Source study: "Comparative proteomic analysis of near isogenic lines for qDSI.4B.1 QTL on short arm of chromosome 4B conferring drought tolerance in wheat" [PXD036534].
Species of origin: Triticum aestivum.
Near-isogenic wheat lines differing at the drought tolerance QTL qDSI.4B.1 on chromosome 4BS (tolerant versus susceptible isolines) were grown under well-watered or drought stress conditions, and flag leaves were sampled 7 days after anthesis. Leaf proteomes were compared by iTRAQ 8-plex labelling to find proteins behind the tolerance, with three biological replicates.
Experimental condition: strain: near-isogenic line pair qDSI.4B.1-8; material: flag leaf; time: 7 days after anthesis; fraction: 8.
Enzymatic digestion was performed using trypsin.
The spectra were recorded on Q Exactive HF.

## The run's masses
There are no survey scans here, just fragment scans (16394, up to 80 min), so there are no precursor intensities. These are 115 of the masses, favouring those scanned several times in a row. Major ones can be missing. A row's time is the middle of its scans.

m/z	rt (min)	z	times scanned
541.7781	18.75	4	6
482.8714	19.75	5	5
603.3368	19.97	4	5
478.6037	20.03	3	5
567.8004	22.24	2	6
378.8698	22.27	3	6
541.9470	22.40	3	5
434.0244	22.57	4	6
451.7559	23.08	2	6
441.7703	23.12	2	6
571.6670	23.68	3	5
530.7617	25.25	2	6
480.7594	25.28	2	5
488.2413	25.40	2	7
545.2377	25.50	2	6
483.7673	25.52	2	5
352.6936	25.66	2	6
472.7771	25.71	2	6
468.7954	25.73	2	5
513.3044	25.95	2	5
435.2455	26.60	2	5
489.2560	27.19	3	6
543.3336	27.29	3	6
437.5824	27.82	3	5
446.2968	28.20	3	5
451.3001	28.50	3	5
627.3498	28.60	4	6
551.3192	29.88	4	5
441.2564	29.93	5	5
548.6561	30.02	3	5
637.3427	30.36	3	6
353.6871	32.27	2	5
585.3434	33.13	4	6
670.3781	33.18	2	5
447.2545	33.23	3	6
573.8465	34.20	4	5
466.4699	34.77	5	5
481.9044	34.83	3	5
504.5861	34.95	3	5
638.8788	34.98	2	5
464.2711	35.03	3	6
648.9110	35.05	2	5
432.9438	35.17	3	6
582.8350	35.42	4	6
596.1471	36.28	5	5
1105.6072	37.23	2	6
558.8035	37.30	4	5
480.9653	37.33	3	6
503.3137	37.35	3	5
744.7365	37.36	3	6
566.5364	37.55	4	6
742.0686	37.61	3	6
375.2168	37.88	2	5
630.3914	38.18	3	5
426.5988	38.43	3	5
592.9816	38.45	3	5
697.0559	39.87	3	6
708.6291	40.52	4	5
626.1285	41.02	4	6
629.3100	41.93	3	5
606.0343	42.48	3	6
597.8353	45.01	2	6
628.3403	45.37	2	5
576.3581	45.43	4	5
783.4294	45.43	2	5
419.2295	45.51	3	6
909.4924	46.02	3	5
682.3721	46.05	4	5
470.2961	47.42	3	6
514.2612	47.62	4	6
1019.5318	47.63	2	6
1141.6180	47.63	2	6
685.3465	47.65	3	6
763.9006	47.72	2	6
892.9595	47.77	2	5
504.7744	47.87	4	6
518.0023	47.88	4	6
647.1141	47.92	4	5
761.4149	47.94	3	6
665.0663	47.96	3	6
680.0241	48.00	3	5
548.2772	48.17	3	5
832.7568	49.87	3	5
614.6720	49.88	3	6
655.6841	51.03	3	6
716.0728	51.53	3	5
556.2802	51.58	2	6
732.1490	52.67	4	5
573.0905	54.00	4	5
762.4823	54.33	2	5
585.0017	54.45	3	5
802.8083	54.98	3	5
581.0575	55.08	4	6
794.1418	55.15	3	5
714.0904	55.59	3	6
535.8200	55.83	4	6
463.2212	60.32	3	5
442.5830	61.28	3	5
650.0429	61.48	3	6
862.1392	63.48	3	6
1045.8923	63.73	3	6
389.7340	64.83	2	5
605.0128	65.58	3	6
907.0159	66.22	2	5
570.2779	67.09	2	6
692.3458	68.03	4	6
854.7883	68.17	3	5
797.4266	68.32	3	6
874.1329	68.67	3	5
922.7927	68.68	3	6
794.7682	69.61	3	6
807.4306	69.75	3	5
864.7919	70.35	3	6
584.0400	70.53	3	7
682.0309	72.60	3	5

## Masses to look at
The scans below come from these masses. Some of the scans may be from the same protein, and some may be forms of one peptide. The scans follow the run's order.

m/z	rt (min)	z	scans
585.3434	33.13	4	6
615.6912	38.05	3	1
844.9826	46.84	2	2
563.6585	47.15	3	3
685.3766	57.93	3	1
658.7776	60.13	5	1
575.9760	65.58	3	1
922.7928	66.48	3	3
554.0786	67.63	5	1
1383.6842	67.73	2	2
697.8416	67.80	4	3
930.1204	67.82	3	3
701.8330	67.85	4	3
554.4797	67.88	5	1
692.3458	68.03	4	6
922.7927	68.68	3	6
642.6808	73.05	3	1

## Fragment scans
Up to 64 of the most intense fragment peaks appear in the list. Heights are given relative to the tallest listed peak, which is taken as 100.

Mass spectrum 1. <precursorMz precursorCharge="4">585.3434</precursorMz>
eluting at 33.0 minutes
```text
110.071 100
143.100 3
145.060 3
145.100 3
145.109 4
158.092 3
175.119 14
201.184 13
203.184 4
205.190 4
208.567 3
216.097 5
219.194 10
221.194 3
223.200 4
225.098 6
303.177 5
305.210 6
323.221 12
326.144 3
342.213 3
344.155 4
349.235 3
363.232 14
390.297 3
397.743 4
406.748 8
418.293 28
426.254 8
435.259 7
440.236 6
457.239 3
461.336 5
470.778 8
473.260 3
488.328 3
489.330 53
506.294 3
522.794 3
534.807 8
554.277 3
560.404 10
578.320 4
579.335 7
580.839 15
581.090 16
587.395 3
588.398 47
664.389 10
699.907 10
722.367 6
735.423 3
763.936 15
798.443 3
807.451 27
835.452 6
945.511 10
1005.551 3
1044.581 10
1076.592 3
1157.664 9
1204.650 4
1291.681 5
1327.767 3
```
What it could be: {"[iTRAQ8plex]-LK[iTRAQ8plex]C[Methylthio]ASLQK[iTRAQ8plex]FGER": "90%"}
From: Albumin (ALB, P02768, Homo sapiens), a common contaminant
Labelled peaks: {"y1-NH3": 158.092, "y1": 175.119, "tag ion": 305.210, "y3-NH3": 344.155, "a1": 390.297, "b1": 418.293, "y5++": 470.778, "y6++": 534.807, "b5++": 579.335, "parent-H2O++++": 580.839, "parent-NH3++++": 581.090, "b7++": 699.907, "b5": 1157.664}

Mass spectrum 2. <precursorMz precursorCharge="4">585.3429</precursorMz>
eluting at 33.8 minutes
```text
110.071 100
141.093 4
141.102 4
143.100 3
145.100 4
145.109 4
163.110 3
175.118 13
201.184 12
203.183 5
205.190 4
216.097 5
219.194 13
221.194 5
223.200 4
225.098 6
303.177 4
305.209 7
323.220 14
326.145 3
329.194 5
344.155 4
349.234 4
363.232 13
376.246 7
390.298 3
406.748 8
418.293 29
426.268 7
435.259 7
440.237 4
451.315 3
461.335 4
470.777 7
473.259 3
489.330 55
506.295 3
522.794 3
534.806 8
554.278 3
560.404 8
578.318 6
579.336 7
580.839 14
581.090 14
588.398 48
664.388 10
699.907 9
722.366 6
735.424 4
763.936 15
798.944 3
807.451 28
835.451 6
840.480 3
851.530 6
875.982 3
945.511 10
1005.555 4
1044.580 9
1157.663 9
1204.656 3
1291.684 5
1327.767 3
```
The same precursor as scan 1. The peaks in common include that scan's b1, b5, b5++, b7++, y1, y5++ and y6++.
What it could be: {"[iTRAQ8plex]-LK[iTRAQ8plex]C[Methylthio]ASLQK[iTRAQ8plex]FGER": "90%"}
From: Albumin (ALB, P02768, Homo sapiens), a common contaminant
Labelled peaks: {"y1": 175.118, "tag ion": 305.209, "y3-NH3": 344.155, "a1": 390.298, "b1": 418.293, "y5++": 470.777, "y6++": 534.806, "b5++": 579.336, "parent-H2O++++": 580.839, "parent-NH3++++": 581.090, "b7++": 699.907, "b5": 1157.663}

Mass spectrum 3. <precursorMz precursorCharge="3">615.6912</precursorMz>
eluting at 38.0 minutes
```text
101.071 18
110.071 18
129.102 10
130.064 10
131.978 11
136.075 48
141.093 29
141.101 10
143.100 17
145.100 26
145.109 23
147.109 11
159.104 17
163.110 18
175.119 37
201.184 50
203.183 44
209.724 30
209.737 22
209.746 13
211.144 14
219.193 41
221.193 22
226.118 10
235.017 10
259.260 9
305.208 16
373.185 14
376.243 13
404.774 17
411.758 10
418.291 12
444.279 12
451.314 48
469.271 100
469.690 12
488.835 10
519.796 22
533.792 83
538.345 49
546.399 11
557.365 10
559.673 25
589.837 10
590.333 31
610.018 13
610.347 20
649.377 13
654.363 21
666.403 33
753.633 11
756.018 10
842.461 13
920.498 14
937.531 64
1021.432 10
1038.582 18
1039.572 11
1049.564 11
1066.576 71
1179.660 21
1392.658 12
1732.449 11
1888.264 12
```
What it could be: {"[iTRAQ8plex]-RLTFDEIQSK[iTRAQ8plex]": "99%"}
From: 33 kDa subunit of oxygen evolving system of photosystem II (CAMPLR22A2D_LOCUS2439, A0A9R1J1K1)
Labelled peaks: {"imm(Q)": 101.071, "b4++": 411.758, "y1": 451.314, "b5++": 469.271, "b6++": 533.792, "y2": 538.345, "a2": 546.399, "b2-NH3": 557.365, "b7++": 590.333, "parent-NH3+++": 610.018, "parent-NH3+++ iso1": 610.347, "y3-NH3": 649.377, "b8++": 654.363, "y3": 666.403, "b5": 937.531, "a6": 1038.582, "b6": 1066.576, "b7": 1179.660}

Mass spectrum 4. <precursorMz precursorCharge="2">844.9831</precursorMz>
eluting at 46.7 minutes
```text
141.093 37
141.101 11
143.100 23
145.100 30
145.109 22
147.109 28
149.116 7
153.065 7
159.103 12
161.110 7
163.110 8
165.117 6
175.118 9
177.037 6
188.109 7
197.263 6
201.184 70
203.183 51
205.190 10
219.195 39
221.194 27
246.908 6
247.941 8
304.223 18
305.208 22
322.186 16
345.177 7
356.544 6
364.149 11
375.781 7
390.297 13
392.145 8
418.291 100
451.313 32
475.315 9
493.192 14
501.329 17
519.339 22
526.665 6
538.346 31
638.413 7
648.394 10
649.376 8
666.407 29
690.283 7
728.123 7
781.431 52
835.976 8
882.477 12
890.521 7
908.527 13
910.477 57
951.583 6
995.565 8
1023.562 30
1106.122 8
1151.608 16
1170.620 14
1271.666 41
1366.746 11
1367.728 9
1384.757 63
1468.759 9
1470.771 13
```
Compared with scan 3, this peptide measures about 156.10 Da lighter. Recurring here: scan 3's y1 and y2. Shifted by that mass: that scan's b5 to 781.431 (b4 here), b6 to 910.477 (b5 here), b7 to 1023.562 (b6 here).
What it could be: {"[iTRAQ8plex]-LTFDEIQSK[iTRAQ8plex]": "99%"}
From: 33 kDa subunit of oxygen evolving system of photosystem II (CAMPLR22A2D_LOCUS2439, A0A9R1J1K1)
Labelled peaks: {"tag ion": 305.208, "internal TFD": 364.149, "a1": 390.297, "b1": 418.291, "y1": 451.313, "internal TFDE": 493.192, "b2-H2O": 501.329, "b2": 519.339, "y2": 538.346, "a3": 638.413, "b3-H2O": 648.394, "y3-NH3": 649.376, "b3": 666.407, "b4": 781.431, "parent-H2O++": 835.976, "a5": 882.477, "y5-H2O": 890.521, "y5": 908.527, "b5": 910.477, "a6": 995.565, "b6": 1023.562, "b7": 1151.608, "y7": 1170.620, "y8": 1271.666}

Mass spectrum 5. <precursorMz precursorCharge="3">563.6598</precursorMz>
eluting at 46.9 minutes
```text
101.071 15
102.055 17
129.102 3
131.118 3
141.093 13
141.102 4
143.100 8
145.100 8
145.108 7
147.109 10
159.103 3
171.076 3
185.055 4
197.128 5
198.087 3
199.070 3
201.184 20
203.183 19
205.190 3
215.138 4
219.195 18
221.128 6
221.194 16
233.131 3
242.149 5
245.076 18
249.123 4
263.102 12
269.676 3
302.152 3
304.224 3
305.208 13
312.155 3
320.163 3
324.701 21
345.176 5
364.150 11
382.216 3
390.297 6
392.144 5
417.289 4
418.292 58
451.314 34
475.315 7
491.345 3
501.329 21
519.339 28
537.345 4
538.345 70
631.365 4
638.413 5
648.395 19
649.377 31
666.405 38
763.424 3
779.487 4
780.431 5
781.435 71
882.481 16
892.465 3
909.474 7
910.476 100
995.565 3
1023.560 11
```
The same neutral mass as scan 4, in a different charge state and at about the same time. The peaks in common include that scan's b1, b2, b3, b4, b5, b6, y1 and y2.
What it could be: {"[iTRAQ8plex]-LTFDEIQSK[iTRAQ8plex]": "99%"}
From: 33 kDa subunit of oxygen evolving system of photosystem II (CAMPLR22A2D_LOCUS2439, A0A9R1J1K1)
Labelled peaks: {"imm(Q)": 101.071, "imm(E)": 102.055, "internal TF-CO": 221.128, "internal IQ": 242.149, "internal DE": 245.076, "internal TF": 249.123, "internal FD": 263.102, "y2++": 269.676, "tag ion": 305.208, "y3-H2O++": 324.701, "internal TFD": 364.150, "a1": 390.297, "internal FDE": 392.144, "b1": 418.292, "y1": 451.314, "a2": 491.345, "b2-H2O": 501.329, "b2": 519.339, "y2": 538.345, "a3": 638.413, "b3-H2O": 648.395, "y3-NH3": 649.377, "b3": 666.405, "b4-H2O": 763.424, "y4": 779.487, "b4": 781.435, "a5": 882.481, "b5-H2O": 892.465, "b5": 910.476, "a6": 995.565, "b6": 1023.560}

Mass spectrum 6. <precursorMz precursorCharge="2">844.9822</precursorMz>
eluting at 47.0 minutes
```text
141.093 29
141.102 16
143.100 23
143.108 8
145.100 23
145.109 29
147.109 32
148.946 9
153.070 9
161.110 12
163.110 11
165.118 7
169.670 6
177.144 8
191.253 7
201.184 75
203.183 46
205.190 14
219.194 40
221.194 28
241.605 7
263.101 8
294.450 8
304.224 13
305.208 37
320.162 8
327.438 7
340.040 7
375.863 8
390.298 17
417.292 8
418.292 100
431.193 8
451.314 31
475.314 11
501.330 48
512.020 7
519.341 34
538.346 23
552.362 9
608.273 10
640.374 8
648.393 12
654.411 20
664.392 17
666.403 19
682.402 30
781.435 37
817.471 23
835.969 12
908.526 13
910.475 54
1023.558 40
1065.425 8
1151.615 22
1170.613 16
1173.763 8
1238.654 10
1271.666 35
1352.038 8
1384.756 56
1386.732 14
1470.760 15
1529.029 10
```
The same precursor as scan 4 and at about the same time. Recurring here: that scan's b5, b6, b7, y1, y2, y5, y7 and y8.
What it could be: {"[iTRAQ8plex]-LTFDEIQSK[iTRAQ8plex]": "99%"}
From: 33 kDa subunit of oxygen evolving system of photosystem II (CAMPLR22A2D_LOCUS2439, A0A9R1J1K1)
Labelled peaks: {"tag ion": 305.208, "a1": 390.298, "b1": 418.292, "y1": 451.314, "b2-H2O": 501.330, "b2": 519.341, "y2": 538.346, "b3-H2O": 648.393, "b3": 666.403, "b4": 781.435, "parent-H2O++": 835.969, "y5": 908.526, "b5": 910.475, "b6": 1023.558, "b7": 1151.615, "y7": 1170.613, "b8": 1238.654, "y8": 1271.666}

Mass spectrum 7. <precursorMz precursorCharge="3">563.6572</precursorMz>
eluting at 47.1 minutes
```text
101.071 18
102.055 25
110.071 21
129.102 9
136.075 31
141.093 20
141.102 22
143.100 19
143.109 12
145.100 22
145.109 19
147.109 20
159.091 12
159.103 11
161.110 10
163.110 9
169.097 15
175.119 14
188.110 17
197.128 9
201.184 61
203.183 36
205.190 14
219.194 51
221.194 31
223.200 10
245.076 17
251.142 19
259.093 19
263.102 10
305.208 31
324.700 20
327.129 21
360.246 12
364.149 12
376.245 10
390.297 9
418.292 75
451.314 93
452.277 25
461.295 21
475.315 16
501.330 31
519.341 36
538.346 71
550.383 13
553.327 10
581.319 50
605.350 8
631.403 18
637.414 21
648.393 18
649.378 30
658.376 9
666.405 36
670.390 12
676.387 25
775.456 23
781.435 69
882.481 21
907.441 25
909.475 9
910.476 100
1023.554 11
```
The same neutral mass as scan 6, at another charge and at about the same time. Shared peaks include that scan's b1, b2, b3, b4, b5, b6, y1 and y2.
What it could be: {"[iTRAQ8plex]-LTFDEIQSK[iTRAQ8plex]": "99%"}
From: 33 kDa subunit of oxygen evolving system of photosystem II (CAMPLR22A2D_LOCUS2439, A0A9R1J1K1)
Labelled peaks: {"imm(Q)": 101.071, "imm(E)": 102.055, "tag ion": 305.208, "y3-H2O++": 324.700, "internal TFD": 364.149, "a1": 390.297, "b1": 418.292, "y1": 451.314, "b2-H2O": 501.330, "b2": 519.341, "y2": 538.346, "b3-H2O": 648.393, "y3-NH3": 649.378, "b3": 666.405, "b4": 781.435, "a5": 882.481, "b5": 910.476, "b6": 1023.554}

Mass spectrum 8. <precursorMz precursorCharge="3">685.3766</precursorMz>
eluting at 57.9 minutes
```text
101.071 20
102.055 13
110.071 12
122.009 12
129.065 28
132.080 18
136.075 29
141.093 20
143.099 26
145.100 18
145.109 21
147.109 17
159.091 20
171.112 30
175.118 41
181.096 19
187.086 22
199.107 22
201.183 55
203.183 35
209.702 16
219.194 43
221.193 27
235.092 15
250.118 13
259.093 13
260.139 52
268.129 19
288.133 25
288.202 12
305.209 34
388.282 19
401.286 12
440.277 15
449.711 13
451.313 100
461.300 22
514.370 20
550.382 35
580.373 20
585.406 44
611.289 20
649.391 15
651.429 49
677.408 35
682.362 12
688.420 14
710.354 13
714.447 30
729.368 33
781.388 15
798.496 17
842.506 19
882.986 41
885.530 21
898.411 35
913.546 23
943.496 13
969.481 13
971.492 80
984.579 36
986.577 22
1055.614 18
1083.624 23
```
What it could be: {"K[iTRAQ8plex]FC[Methylthio]LEPTSFTVK[iTRAQ8plex]": "95%"}
From: 33 kDa subunit of oxygen evolving system of photosystem II (CAMPLR22A2D_LOCUS2439, A0A9R1J1K1)
Labelled peaks: {"imm(E)": 102.055, "tag ion": 305.209, "y1": 451.313, "y2": 550.382, "b2": 580.373, "y3": 651.429, "b3": 729.368, "y4": 798.496, "y5": 885.530, "a5": 943.496, "b5": 971.492, "y6": 986.577, "y7": 1083.624}

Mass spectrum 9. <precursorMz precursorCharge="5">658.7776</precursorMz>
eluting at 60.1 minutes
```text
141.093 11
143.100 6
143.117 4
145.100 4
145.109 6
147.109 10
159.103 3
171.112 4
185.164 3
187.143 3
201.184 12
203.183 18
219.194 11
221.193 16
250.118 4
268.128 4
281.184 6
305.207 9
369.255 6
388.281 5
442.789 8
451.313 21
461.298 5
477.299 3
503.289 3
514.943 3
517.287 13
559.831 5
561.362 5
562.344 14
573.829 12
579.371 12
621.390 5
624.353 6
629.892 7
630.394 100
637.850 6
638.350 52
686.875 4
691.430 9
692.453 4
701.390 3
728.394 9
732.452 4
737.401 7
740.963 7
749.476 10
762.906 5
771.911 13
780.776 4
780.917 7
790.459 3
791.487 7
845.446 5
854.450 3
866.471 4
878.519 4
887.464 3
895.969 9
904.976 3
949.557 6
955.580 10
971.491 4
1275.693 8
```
What it could be: {"[iTRAQ8plex]-K[iTRAQ8plex]FC[Methylthio]LEPTSFTVK[iTRAQ8plex]AEGIQK[iTRAQ8plex] at M+1": "99%"}
From: 33 kDa subunit of oxygen evolving system of photosystem II (CAMPLR22A2D_LOCUS2439, A0A9R1J1K1)
Labelled peaks: {"internal GI-CO": 143.117, "internal GI": 171.112, "b1++": 369.255, "b2++": 442.789, "y1": 451.313, "b3++": 517.287, "y2-H2O": 561.362, "y2-NH3": 562.344, "b4++": 573.829, "y2": 579.371, "b5++": 638.350, "b6++": 686.875, "y7++": 691.430, "y3": 692.453, "b7-H2O++": 728.394, "y4-NH3": 732.452, "b7++": 737.401, "y8++": 740.963, "y4": 749.476, "b8-H2O++": 771.911, "b12+++": 780.776, "b8++": 780.917, "y9++": 791.487, "b9-H2O++": 845.446, "b9++": 854.450, "b15+++": 866.471, "y5": 878.519, "b10-H2O++": 895.969, "b10++": 904.976, "y6": 949.557, "b5": 1275.693}

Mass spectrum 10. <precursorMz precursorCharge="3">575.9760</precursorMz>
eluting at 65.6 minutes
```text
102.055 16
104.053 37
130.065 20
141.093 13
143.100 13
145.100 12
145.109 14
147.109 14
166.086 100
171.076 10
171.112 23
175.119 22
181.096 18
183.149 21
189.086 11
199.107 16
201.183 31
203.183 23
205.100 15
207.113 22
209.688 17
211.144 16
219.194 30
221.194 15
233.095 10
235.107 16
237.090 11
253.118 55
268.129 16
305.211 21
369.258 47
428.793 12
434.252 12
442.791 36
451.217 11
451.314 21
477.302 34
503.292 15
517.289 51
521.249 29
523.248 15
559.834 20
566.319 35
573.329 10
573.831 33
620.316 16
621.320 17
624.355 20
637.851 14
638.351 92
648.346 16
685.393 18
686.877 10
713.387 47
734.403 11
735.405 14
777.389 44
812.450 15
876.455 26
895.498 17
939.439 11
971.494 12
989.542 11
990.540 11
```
What it could be: {"[iTRAQ8plex]-K[iTRAQ8plex]FC[Methylthio]LEPTSF": "99%"}
From: 33 kDa subunit of oxygen evolving system of photosystem II (CAMPLR22A2D_LOCUS2439, A0A9R1J1K1)
Labelled peaks: {"imm(E)": 102.055, "y1": 166.086, "y2-H2O": 235.107, "y2": 253.118, "tag ion": 305.211, "b1++": 369.258, "b2++": 442.791, "y4": 451.217, "b3++": 517.289, "b4++": 573.831, "b5++": 638.351, "b6++": 686.877}

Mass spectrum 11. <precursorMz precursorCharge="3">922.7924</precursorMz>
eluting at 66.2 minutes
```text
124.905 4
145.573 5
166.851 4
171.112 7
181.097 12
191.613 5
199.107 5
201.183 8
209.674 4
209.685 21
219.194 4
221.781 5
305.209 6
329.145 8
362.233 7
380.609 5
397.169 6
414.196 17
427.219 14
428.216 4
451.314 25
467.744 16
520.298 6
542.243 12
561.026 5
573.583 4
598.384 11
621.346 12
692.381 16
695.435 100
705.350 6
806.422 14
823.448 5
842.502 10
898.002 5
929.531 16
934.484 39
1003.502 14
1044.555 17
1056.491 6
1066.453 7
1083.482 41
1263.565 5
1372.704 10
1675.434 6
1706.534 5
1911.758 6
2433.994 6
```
What it could be: {"[iTRAQ8plex]-GTGTANQC[Methylthio]PTIDGGVDSFPFK[iTRAQ8plex]": "99%"}
From: 33 kDa subunit of oxygen evolving system of photosystem II (CAMPLR22A2D_LOCUS2439, A0A9R1J1K1)
Labelled peaks: {"internal PT-CO": 171.112, "internal PT-H2O": 181.097, "internal PT": 199.107, "tag ion": 305.209, "internal DGGV": 329.145, "b1": 362.233, "internal PTID": 427.219, "y1": 451.314, "b3": 520.298, "y2": 598.384, "b4": 621.346, "b5": 692.381, "y3": 695.435, "b6": 806.422, "y4": 842.502, "y5": 929.531, "b7": 934.484, "y6": 1044.555, "b8-NH3": 1066.453, "b8": 1083.482, "b10-H2O": 1263.565, "y10": 1372.704}

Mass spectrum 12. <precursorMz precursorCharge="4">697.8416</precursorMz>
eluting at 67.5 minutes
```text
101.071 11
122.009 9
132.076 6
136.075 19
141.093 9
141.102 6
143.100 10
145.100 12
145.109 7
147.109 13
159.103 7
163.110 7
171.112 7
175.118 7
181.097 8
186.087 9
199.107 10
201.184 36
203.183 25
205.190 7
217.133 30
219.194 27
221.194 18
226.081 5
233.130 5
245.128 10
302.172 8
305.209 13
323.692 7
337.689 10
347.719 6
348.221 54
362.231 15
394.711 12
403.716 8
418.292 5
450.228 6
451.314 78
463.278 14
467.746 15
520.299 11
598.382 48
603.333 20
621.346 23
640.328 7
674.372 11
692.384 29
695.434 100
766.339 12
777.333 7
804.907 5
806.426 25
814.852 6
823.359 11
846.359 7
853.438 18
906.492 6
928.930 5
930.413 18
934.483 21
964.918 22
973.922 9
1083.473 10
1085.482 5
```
Compared with scan 11, this peptide measures about 21.98 Da heavier. The peaks in common include scan 11's b4, b5, b6, b7, b8, y1, y2 and y3.
What it could be: {"[iTRAQ8plex]-GTGTANQC[Methylthio]PTIDGGVDSFPFK[iTRAQ8plex], carrying a sodium ion in place of a proton (+21.982 Da) at an undetermined site": "90%"}
From: 33 kDa subunit of oxygen evolving system of photosystem II (CAMPLR22A2D_LOCUS2439, A0A9R1J1K1)
Labelled peaks: {"imm(Q)": 101.071, "internal PT-CO": 171.112, "internal PT-H2O": 181.097, "internal AN": 186.087, "internal PT": 199.107, "internal FP-CO": 217.133, "internal FP": 245.128, "tag ion": 305.209, "y3++": 348.221, "b1": 362.231, "y1": 451.314, "b2": 463.278, "b3": 520.299, "y2": 598.382, "b4-H2O": 603.333, "b4": 621.346, "b5-H2O": 674.372, "b5": 692.384, "y3": 695.434, "y12++": 804.907, "b6": 806.426, "y13++": 853.438, "a7": 906.492, "b7": 934.483, "b8": 1083.473}

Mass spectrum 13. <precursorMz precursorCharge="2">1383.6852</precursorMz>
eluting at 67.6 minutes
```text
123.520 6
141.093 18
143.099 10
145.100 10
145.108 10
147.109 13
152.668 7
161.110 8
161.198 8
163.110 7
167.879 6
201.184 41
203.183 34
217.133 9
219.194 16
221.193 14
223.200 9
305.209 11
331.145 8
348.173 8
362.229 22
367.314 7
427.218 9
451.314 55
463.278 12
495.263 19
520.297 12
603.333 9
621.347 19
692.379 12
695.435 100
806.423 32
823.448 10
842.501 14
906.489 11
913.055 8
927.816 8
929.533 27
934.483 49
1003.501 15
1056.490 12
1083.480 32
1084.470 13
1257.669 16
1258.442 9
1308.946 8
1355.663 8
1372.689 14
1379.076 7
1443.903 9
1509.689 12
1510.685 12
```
The same neutral mass as scan 11, at another charge. Shared peaks include scan 11's b6, b7, b8, y1, y3, y4, y5 and y10.
What it could be: {"[iTRAQ8plex]-GTGTANQC[Methylthio]PTIDGGVDSFPFK[iTRAQ8plex]": "99%"}
From: 33 kDa subunit of oxygen evolving system of photosystem II (CAMPLR22A2D_LOCUS2439, A0A9R1J1K1)
Labelled peaks: {"tag ion": 305.209, "b1": 362.229, "internal PTID": 427.218, "y1": 451.314, "b2": 463.278, "b3": 520.297, "b4-H2O": 603.333, "b4": 621.347, "b5": 692.379, "y3": 695.435, "b6": 806.423, "y4": 842.501, "a7": 906.489, "y5": 929.533, "b7": 934.483, "b8": 1083.480, "y9": 1257.669, "y10-NH3": 1355.663, "y10": 1372.689, "b12": 1509.689, "b12 iso1": 1510.685}

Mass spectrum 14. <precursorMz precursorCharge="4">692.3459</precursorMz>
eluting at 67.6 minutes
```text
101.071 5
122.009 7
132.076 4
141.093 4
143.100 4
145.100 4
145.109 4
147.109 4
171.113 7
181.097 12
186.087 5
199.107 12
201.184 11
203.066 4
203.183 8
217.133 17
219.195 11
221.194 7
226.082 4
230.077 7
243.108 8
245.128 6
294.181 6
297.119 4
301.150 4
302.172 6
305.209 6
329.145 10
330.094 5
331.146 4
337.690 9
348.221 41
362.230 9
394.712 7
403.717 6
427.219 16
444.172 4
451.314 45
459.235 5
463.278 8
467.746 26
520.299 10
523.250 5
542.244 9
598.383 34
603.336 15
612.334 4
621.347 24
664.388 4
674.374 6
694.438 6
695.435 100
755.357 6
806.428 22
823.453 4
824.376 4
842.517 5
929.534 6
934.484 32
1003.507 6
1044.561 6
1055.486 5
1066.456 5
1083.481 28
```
Same neutral mass as scan 11, in a different charge state. Recurring here: that scan's b6, b7, b8, y1, y2, y3, y5 and y6.
What it could be: {"[iTRAQ8plex]-GTGTANQC[Methylthio]PTIDGGVDSFPFK[iTRAQ8plex]": "99%"}
From: 33 kDa subunit of oxygen evolving system of photosystem II (CAMPLR22A2D_LOCUS2439, A0A9R1J1K1)
Labelled peaks: {"imm(Q)": 101.071, "internal PT-CO": 171.113, "internal PT-H2O": 181.097, "internal AN": 186.087, "internal PT": 199.107, "internal DS": 203.066, "internal FP-CO": 217.133, "internal DGG": 230.077, "internal NQ": 243.108, "internal FP": 245.128, "tag ion": 305.209, "internal DGGV": 329.145, "y3++": 348.221, "b1": 362.230, "internal PTID": 427.219, "y1": 451.314, "b2": 463.278, "b3": 520.299, "y2": 598.383, "b4-H2O": 603.336, "b4": 621.347, "b5-H2O": 674.374, "y3": 695.435, "b6": 806.428, "y5": 929.534, "b7": 934.484, "y6": 1044.561, "a8": 1055.486, "b8-NH3": 1066.456, "b8": 1083.481}

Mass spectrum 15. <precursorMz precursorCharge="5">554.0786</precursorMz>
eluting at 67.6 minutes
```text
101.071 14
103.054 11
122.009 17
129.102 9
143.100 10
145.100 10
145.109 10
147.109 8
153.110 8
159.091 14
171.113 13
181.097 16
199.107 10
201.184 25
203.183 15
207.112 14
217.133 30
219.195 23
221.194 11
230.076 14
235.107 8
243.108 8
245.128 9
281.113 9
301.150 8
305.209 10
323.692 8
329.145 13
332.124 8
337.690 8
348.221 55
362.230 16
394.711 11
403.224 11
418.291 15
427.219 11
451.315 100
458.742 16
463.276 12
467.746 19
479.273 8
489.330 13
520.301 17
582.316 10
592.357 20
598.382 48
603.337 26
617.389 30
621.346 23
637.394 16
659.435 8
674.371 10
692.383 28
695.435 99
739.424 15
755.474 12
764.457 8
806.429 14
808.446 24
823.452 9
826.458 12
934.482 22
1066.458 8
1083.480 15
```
Same neutral mass as scan 13, at another charge and at about the same time. The peaks in common include that scan's b3, b4, b5, b6, b7, b8, y1 and y3.
What it could be: {"[iTRAQ8plex]-GTGTANQC[Methylthio]PTIDGGVDSFPFK[iTRAQ8plex]": "99%"}
From: 33 kDa subunit of oxygen evolving system of photosystem II (CAMPLR22A2D_LOCUS2439, A0A9R1J1K1)
Labelled peaks: {"imm(Q)": 101.071, "internal PT-CO": 171.113, "internal PT-H2O": 181.097, "internal PT": 199.107, "internal SF-CO": 207.112, "internal FP-CO": 217.133, "internal DGG": 230.076, "internal SF": 235.107, "internal NQ": 243.108, "internal FP": 245.128, "tag ion": 305.209, "internal DGGV": 329.145, "y3++": 348.221, "b1": 362.230, "internal PTID": 427.219, "y1": 451.315, "b2": 463.276, "b3": 520.301, "y2": 598.382, "b4-H2O": 603.337, "b4": 621.346, "b5-H2O": 674.371, "b5": 692.383, "y3": 695.435, "b6": 806.429, "b7": 934.482, "b8-NH3": 1066.458, "b8": 1083.480}

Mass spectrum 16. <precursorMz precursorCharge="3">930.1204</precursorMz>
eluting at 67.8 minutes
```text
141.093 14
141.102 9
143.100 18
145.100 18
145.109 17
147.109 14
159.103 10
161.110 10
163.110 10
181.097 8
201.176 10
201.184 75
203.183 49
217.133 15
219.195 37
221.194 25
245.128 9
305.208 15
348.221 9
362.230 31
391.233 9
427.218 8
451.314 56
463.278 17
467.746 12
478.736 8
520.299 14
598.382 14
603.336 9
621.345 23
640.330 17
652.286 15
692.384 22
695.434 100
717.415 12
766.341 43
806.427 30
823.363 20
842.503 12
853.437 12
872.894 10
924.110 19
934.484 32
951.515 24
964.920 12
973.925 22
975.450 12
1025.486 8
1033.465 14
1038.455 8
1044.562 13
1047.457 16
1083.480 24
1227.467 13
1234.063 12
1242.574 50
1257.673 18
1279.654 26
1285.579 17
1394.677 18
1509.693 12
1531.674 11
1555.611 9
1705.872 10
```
The same neutral mass as scan 12, in a different charge state and at about the same time. The peaks in common include that scan's b6, b7, b8, y1, y2, y3, y3++ and y13++.
What it could be: {"[iTRAQ8plex]-GTGTANQC[Methylthio]PTIDGGVDSFPFK[iTRAQ8plex] with a sodium ion in place of a proton (+21.982 Da); the site is not settled": "90%"}
From: 33 kDa subunit of oxygen evolving system of photosystem II (CAMPLR22A2D_LOCUS2439, A0A9R1J1K1)
Labelled peaks: {"tag ion": 305.208, "y3++": 348.221, "b1": 362.230, "y1": 451.314, "b2": 463.278, "b3": 520.299, "y2": 598.382, "b4-H2O": 603.336, "b4": 621.345, "b5": 692.384, "y3": 695.434, "b6": 806.427, "y4": 842.503, "y13++": 853.437, "parent-H2O+++": 924.110, "b7": 934.484, "y6": 1044.562, "b8": 1083.480, "y9": 1257.673, "parent++": 1394.677, "b12": 1531.674, "y13": 1705.872}

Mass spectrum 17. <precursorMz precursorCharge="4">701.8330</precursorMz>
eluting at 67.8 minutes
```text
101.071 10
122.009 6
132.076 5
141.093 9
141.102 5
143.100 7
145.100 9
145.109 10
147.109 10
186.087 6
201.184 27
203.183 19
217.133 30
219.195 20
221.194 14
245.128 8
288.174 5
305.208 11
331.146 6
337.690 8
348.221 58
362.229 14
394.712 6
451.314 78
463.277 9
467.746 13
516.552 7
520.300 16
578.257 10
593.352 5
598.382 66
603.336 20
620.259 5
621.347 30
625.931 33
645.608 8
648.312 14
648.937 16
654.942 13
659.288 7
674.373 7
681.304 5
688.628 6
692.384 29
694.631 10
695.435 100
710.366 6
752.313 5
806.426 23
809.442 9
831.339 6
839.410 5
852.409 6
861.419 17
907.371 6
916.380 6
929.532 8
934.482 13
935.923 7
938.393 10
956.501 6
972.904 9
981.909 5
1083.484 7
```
Relative to scan 15, the neutral mass is about 37.95 Da heavier. Recurring here: that scan's b5, b6, b7, b8, y1, y2, y3 and y3++.
What it could be: {"[iTRAQ8plex]-GTGTANQC[Methylthio]PTIDGGVDSFPFK[iTRAQ8plex] with a calcium ion in place of two protons (+37.947 Da) (unlocalised)": "90%"}
From: 33 kDa subunit of oxygen evolving system of photosystem II (CAMPLR22A2D_LOCUS2439, A0A9R1J1K1)
Labelled peaks: {"imm(Q)": 101.071, "internal AN": 186.087, "internal FP-CO": 217.133, "internal FP": 245.128, "tag ion": 305.208, "y3++": 348.221, "b1": 362.229, "y1": 451.314, "b2": 463.277, "b3": 520.300, "a4": 593.352, "y2": 598.382, "b4-H2O": 603.336, "b4": 621.347, "b5-H2O": 674.373, "b5": 692.384, "y3": 695.435, "b6": 806.426, "y13-H2O++": 852.409, "y13++": 861.419, "y5": 929.532, "b7": 934.482, "b8": 1083.484}

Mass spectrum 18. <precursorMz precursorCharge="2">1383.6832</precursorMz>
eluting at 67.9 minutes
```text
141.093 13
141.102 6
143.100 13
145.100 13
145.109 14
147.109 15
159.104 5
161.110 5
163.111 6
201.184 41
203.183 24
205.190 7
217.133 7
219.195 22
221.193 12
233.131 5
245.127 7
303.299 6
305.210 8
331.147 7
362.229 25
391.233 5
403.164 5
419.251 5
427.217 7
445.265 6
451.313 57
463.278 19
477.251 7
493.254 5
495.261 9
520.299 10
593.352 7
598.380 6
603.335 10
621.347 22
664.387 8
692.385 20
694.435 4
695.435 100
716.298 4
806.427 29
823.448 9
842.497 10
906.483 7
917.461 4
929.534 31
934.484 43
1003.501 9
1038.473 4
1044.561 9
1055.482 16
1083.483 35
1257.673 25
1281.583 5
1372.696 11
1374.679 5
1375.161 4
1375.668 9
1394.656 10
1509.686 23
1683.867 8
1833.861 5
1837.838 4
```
Same neutral mass as scan 14, in a different charge state and at about the same time. Shared peaks include that scan's b6, b7, b8, y1, y2, y3, y5 and y6.
What it could be: {"[iTRAQ8plex]-GTGTANQC[Methylthio]PTIDGGVDSFPFK[iTRAQ8plex]": "99%"}
From: 33 kDa subunit of oxygen evolving system of photosystem II (CAMPLR22A2D_LOCUS2439, A0A9R1J1K1)
Labelled peaks: {"internal FP-CO": 217.133, "internal FP": 245.127, "tag ion": 305.210, "b1": 362.229, "internal PTID": 427.217, "b2-H2O": 445.265, "y1": 451.313, "b2": 463.278, "b3": 520.299, "a4": 593.352, "y2": 598.380, "b4-H2O": 603.335, "b4": 621.347, "a5": 664.387, "b5": 692.385, "y3": 695.435, "b6": 806.427, "y4": 842.497, "a7": 906.483, "b7-NH3": 917.461, "y5": 929.534, "b7": 934.484, "y6": 1044.561, "a8": 1055.482, "b8": 1083.483, "y9": 1257.673, "b10": 1281.583, "y10": 1372.696, "parent-H2O++": 1374.679, "parent-NH3++": 1375.161, "parent-NH3++ iso1": 1375.668, "b11": 1394.656, "b12": 1509.686, "y13": 1683.867, "b16": 1837.838}

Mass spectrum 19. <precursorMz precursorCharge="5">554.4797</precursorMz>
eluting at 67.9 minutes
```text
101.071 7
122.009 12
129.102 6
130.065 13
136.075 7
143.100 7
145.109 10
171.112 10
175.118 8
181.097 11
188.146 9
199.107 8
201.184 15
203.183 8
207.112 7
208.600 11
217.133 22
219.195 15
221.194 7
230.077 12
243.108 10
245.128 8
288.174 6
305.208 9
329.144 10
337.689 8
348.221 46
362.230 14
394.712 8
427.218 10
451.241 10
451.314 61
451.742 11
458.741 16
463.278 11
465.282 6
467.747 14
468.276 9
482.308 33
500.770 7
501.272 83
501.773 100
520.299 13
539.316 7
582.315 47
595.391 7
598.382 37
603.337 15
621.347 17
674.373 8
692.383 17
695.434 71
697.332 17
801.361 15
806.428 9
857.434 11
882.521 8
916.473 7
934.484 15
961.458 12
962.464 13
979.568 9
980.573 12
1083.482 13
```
What it could be: {"[iTRAQ8plex]-GTGTANQC[Methylthio]PTIDGGVDSFPFK[iTRAQ8plex] at M+2": "99%"}
From: 33 kDa subunit of oxygen evolving system of photosystem II (CAMPLR22A2D_LOCUS2439, A0A9R1J1K1)
Labelled peaks: {"imm(Q)": 101.071, "internal DGG": 230.077, "internal DGGV": 329.144, "y3++": 348.221, "b1": 362.230, "internal PTID": 427.218, "y1": 451.314, "b2": 463.278, "b3": 520.299, "y2": 598.382, "b4-H2O": 603.337, "b4": 621.347, "b5-H2O": 674.373, "b5": 692.383, "y3": 695.434, "b6": 806.428, "b7-H2O": 916.473, "b7": 934.484, "b8": 1083.482}

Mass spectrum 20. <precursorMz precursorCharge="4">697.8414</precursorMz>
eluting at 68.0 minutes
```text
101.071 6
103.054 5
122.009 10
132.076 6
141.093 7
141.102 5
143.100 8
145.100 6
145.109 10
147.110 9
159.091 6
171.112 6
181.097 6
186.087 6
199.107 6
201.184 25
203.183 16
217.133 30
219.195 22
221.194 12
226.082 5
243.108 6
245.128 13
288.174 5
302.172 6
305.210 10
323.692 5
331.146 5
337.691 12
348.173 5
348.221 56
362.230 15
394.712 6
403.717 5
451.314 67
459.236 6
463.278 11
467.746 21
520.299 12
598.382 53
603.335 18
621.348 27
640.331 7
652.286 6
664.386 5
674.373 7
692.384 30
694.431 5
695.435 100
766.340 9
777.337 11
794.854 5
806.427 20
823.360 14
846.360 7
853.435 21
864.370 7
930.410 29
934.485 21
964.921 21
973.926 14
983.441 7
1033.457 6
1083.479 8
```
Same precursor as scan 12. Recurring here: scan 12's b6, b7, b8, y1, y2, y3, y3++ and y13++.
What it could be: {"[iTRAQ8plex]-GTGTANQC[Methylthio]PTIDGGVDSFPFK[iTRAQ8plex] with a sodium ion in place of a proton (+21.982 Da); the site is not settled": "90%"}
From: 33 kDa subunit of oxygen evolving system of photosystem II (CAMPLR22A2D_LOCUS2439, A0A9R1J1K1)
Labelled peaks: {"imm(Q)": 101.071, "internal PT-CO": 171.112, "internal PT-H2O": 181.097, "internal AN": 186.087, "internal PT": 199.107, "internal FP-CO": 217.133, "internal NQ": 243.108, "internal FP": 245.128, "tag ion": 305.210, "y3++": 348.221, "b1": 362.230, "y1": 451.314, "b2": 463.278, "b3": 520.299, "y2": 598.382, "b4-H2O": 603.335, "b4": 621.348, "a5": 664.386, "b5-H2O": 674.373, "b5": 692.384, "y3": 695.435, "b6": 806.427, "y13++": 853.435, "b7": 934.485, "y15-NH3++": 983.441, "b8": 1083.479}

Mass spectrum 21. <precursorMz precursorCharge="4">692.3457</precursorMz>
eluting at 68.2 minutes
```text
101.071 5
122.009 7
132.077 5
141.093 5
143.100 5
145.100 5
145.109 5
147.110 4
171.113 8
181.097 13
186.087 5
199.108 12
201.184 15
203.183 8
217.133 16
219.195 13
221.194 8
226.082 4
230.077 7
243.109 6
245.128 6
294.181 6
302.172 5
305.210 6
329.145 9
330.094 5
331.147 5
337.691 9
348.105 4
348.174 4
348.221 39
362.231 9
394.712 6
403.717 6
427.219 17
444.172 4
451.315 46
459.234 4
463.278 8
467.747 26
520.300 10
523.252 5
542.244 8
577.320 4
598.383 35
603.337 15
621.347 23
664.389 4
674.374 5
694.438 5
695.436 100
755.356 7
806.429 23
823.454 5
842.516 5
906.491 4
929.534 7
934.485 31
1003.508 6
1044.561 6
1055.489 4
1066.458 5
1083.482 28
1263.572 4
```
The same precursor as scan 14. The peaks in common include scan 14's b7, b8, y1, y2, y3, y3++, y5 and y6.
What it could be: {"[iTRAQ8plex]-GTGTANQC[Methylthio]PTIDGGVDSFPFK[iTRAQ8plex]": "99%"}
From: 33 kDa subunit of oxygen evolving system of photosystem II (CAMPLR22A2D_LOCUS2439, A0A9R1J1K1)
Labelled peaks: {"imm(Q)": 101.071, "internal PT-CO": 171.113, "internal PT-H2O": 181.097, "internal AN": 186.087, "internal PT": 199.108, "internal FP-CO": 217.133, "internal DGG": 230.077, "internal NQ": 243.109, "internal FP": 245.128, "tag ion": 305.210, "internal DGGV": 329.145, "internal C[Methylthio]PT-H2O": 330.094, "internal C[Methylthio]PT": 348.105, "y3++": 348.221, "b1": 362.231, "internal PTID": 427.219, "y1": 451.315, "b2": 463.278, "b3": 520.300, "y2": 598.383, "b4-H2O": 603.337, "b4": 621.347, "b5-H2O": 674.374, "y3": 695.436, "b6": 806.429, "a7": 906.491, "y5": 929.534, "b7": 934.485, "y6": 1044.561, "a8": 1055.489, "b8-NH3": 1066.458, "b8": 1083.482, "b10-H2O": 1263.572}

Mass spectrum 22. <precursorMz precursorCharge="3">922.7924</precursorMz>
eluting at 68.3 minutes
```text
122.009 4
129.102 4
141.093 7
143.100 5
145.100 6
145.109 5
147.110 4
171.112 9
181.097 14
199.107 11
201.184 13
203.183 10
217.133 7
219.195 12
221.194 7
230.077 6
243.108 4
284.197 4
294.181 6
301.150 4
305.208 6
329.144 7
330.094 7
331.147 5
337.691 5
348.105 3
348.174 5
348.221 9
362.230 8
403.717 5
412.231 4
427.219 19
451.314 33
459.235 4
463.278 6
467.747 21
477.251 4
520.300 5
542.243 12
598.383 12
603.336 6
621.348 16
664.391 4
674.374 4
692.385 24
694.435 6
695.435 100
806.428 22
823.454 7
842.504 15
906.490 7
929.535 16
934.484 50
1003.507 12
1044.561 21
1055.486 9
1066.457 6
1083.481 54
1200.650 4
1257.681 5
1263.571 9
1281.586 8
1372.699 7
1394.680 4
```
Same precursor as scan 11, but 2 min later. The peaks in common include scan 11's b8, y1, y2, y3, y4, y5, y6 and y10.
What it could be: {"[iTRAQ8plex]-GTGTANQC[Methylthio]PTIDGGVDSFPFK[iTRAQ8plex]": "99%"}
From: 33 kDa subunit of oxygen evolving system of photosystem II (CAMPLR22A2D_LOCUS2439, A0A9R1J1K1)
Labelled peaks: {"internal PT-CO": 171.112, "internal PT-H2O": 181.097, "internal PT": 199.107, "internal DGG": 230.077, "internal NQ": 243.108, "tag ion": 305.208, "internal DGGV": 329.144, "internal C[Methylthio]PT-H2O": 330.094, "internal C[Methylthio]PT": 348.105, "y3++": 348.221, "b1": 362.230, "internal PTID": 427.219, "y1": 451.314, "b2": 463.278, "b3": 520.300, "y2": 598.383, "b4-H2O": 603.336, "b4": 621.348, "a5": 664.391, "b5-H2O": 674.374, "b5": 692.385, "y3": 695.435, "b6": 806.428, "y4": 842.504, "a7": 906.490, "y5": 929.535, "b7": 934.484, "y6": 1044.561, "a8": 1055.486, "b8-NH3": 1066.457, "b8": 1083.481, "y8": 1200.650, "y9": 1257.681, "b10-H2O": 1263.571, "b10": 1281.586, "y10": 1372.699}

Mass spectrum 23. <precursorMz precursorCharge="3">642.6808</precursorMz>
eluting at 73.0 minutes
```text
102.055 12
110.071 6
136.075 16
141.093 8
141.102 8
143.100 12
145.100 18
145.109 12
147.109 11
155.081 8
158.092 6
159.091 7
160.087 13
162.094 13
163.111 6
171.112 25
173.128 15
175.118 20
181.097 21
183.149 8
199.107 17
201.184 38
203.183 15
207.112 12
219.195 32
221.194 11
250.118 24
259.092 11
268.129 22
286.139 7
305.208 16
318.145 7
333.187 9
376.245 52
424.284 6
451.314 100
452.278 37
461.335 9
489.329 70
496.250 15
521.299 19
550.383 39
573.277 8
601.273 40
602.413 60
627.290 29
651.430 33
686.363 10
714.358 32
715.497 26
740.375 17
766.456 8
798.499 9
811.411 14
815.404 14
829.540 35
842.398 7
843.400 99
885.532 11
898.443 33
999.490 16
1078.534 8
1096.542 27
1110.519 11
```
Relative to scan 8, the neutral mass is about 128.09 Da lighter. Recurring here: that scan's y1, y2, y3, y4 and y5. Moved by the same mass: that scan's b2 to 452.278 (b1 here), b3 to 601.273 (b2 here), b5 to 843.400 (b4 here).
What it could be: {"[iTRAQ8plex]-FC[Methylthio]LEPTSFTVK[iTRAQ8plex]": "99%"}
From: 33 kDa subunit of oxygen evolving system of photosystem II (CAMPLR22A2D_LOCUS2439, A0A9R1J1K1)
Labelled peaks: {"imm(E)": 102.055, "internal PTS-H2O": 268.129, "internal PTS": 286.139, "a1": 424.284, "y1": 451.314, "b1": 452.278, "y2": 550.383, "a2": 573.277, "b2": 601.273, "y3": 651.430, "a3": 686.363, "b3": 714.358, "y4": 798.499, "a4": 815.404, "b4": 843.400, "y5": 885.532, "b7-H2O": 1110.519}
Likely also present: [iTRAQ8plex]-AILLNPTSAIMYGTR (3+), giving y1 175.118, y3 333.187, b2 489.329, y4 496.250, b3 602.413, y5 627.290, b4 715.497, y6 740.375, y7 811.411, b5 829.540, y8 898.443, y9 999.490, y10 1096.542

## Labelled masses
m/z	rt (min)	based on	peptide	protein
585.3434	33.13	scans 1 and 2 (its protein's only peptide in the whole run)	[iTRAQ8plex]-LK[iTRAQ8plex]C[Methylthio]ASLQK[iTRAQ8plex]FGER	ALB of Homo sapiens, a contaminant (rests on one peptide)
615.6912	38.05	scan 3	[iTRAQ8plex]-RLTFDEIQSK[iTRAQ8plex]	33 kDa subunit of oxygen evolving system of photosystem II (A0A9R1J1K1)
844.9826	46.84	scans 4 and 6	[iTRAQ8plex]-LTFDEIQSK[iTRAQ8plex]	33 kDa subunit of oxygen evolving system of photosystem II (A0A9R1J1K1)
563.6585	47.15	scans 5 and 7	[iTRAQ8plex]-LTFDEIQSK[iTRAQ8plex]	33 kDa subunit of oxygen evolving system of photosystem II (A0A9R1J1K1)
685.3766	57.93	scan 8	K[iTRAQ8plex]FC[Methylthio]LEPTSFTVK[iTRAQ8plex]	33 kDa subunit of oxygen evolving system of photosystem II (A0A9R1J1K1)
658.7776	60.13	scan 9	[iTRAQ8plex]-K[iTRAQ8plex]FC[Methylthio]LEPTSFTVK[iTRAQ8plex]AEGIQK[iTRAQ8plex] at M+1	33 kDa subunit of oxygen evolving system of photosystem II (A0A9R1J1K1)
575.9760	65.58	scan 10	[iTRAQ8plex]-K[iTRAQ8plex]FC[Methylthio]LEPTSF	33 kDa subunit of oxygen evolving system of photosystem II (A0A9R1J1K1)
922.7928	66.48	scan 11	[iTRAQ8plex]-GTGTANQC[Methylthio]PTIDGGVDSFPFK[iTRAQ8plex]	33 kDa subunit of oxygen evolving system of photosystem II (A0A9R1J1K1)
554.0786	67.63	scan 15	[iTRAQ8plex]-GTGTANQC[Methylthio]PTIDGGVDSFPFK[iTRAQ8plex]	33 kDa subunit of oxygen evolving system of photosystem II (A0A9R1J1K1)
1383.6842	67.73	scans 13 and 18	[iTRAQ8plex]-GTGTANQC[Methylthio]PTIDGGVDSFPFK[iTRAQ8plex]	33 kDa subunit of oxygen evolving system of photosystem II (A0A9R1J1K1)
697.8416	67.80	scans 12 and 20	[iTRAQ8plex]-GTGTANQC[Methylthio]PTIDGGVDSFPFK[iTRAQ8plex] with a sodium ion in place of a proton (+21.982 Da) (unlocalised)	33 kDa subunit of oxygen evolving system of photosystem II (A0A9R1J1K1)
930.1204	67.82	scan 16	[iTRAQ8plex]-GTGTANQC[Methylthio]PTIDGGVDSFPFK[iTRAQ8plex] with a sodium ion in place of a proton (+21.982 Da) (unlocalised)	33 kDa subunit of oxygen evolving system of photosystem II (A0A9R1J1K1)
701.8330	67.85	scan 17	[iTRAQ8plex]-GTGTANQC[Methylthio]PTIDGGVDSFPFK[iTRAQ8plex] plus a calcium ion in place of two protons (+37.947 Da), site not determined	33 kDa subunit of oxygen evolving system of photosystem II (A0A9R1J1K1)
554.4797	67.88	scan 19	[iTRAQ8plex]-GTGTANQC[Methylthio]PTIDGGVDSFPFK[iTRAQ8plex] at M+2	33 kDa subunit of oxygen evolving system of photosystem II (A0A9R1J1K1)
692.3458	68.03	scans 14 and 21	[iTRAQ8plex]-GTGTANQC[Methylthio]PTIDGGVDSFPFK[iTRAQ8plex]	33 kDa subunit of oxygen evolving system of photosystem II (A0A9R1J1K1)
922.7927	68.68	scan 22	[iTRAQ8plex]-GTGTANQC[Methylthio]PTIDGGVDSFPFK[iTRAQ8plex]	33 kDa subunit of oxygen evolving system of photosystem II (A0A9R1J1K1)
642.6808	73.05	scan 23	[iTRAQ8plex]-FC[Methylthio]LEPTSFTVK[iTRAQ8plex]	33 kDa subunit of oxygen evolving system of photosystem II (A0A9R1J1K1)

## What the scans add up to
- Scans 3, 4, 5, 6, 7, 8, 9, 10, 11, 12, 13, 14, 15, 16, 17, 18, 19, 20, 21, 22 and 23: 7 peptides of 33 kDa subunit of oxygen evolving system of photosystem II (CAMPLR22A2D_LOCUS2439, A0A9R1J1K1). These scans cover residues 89-98, 105-125 and 133-150 of its 332 residues.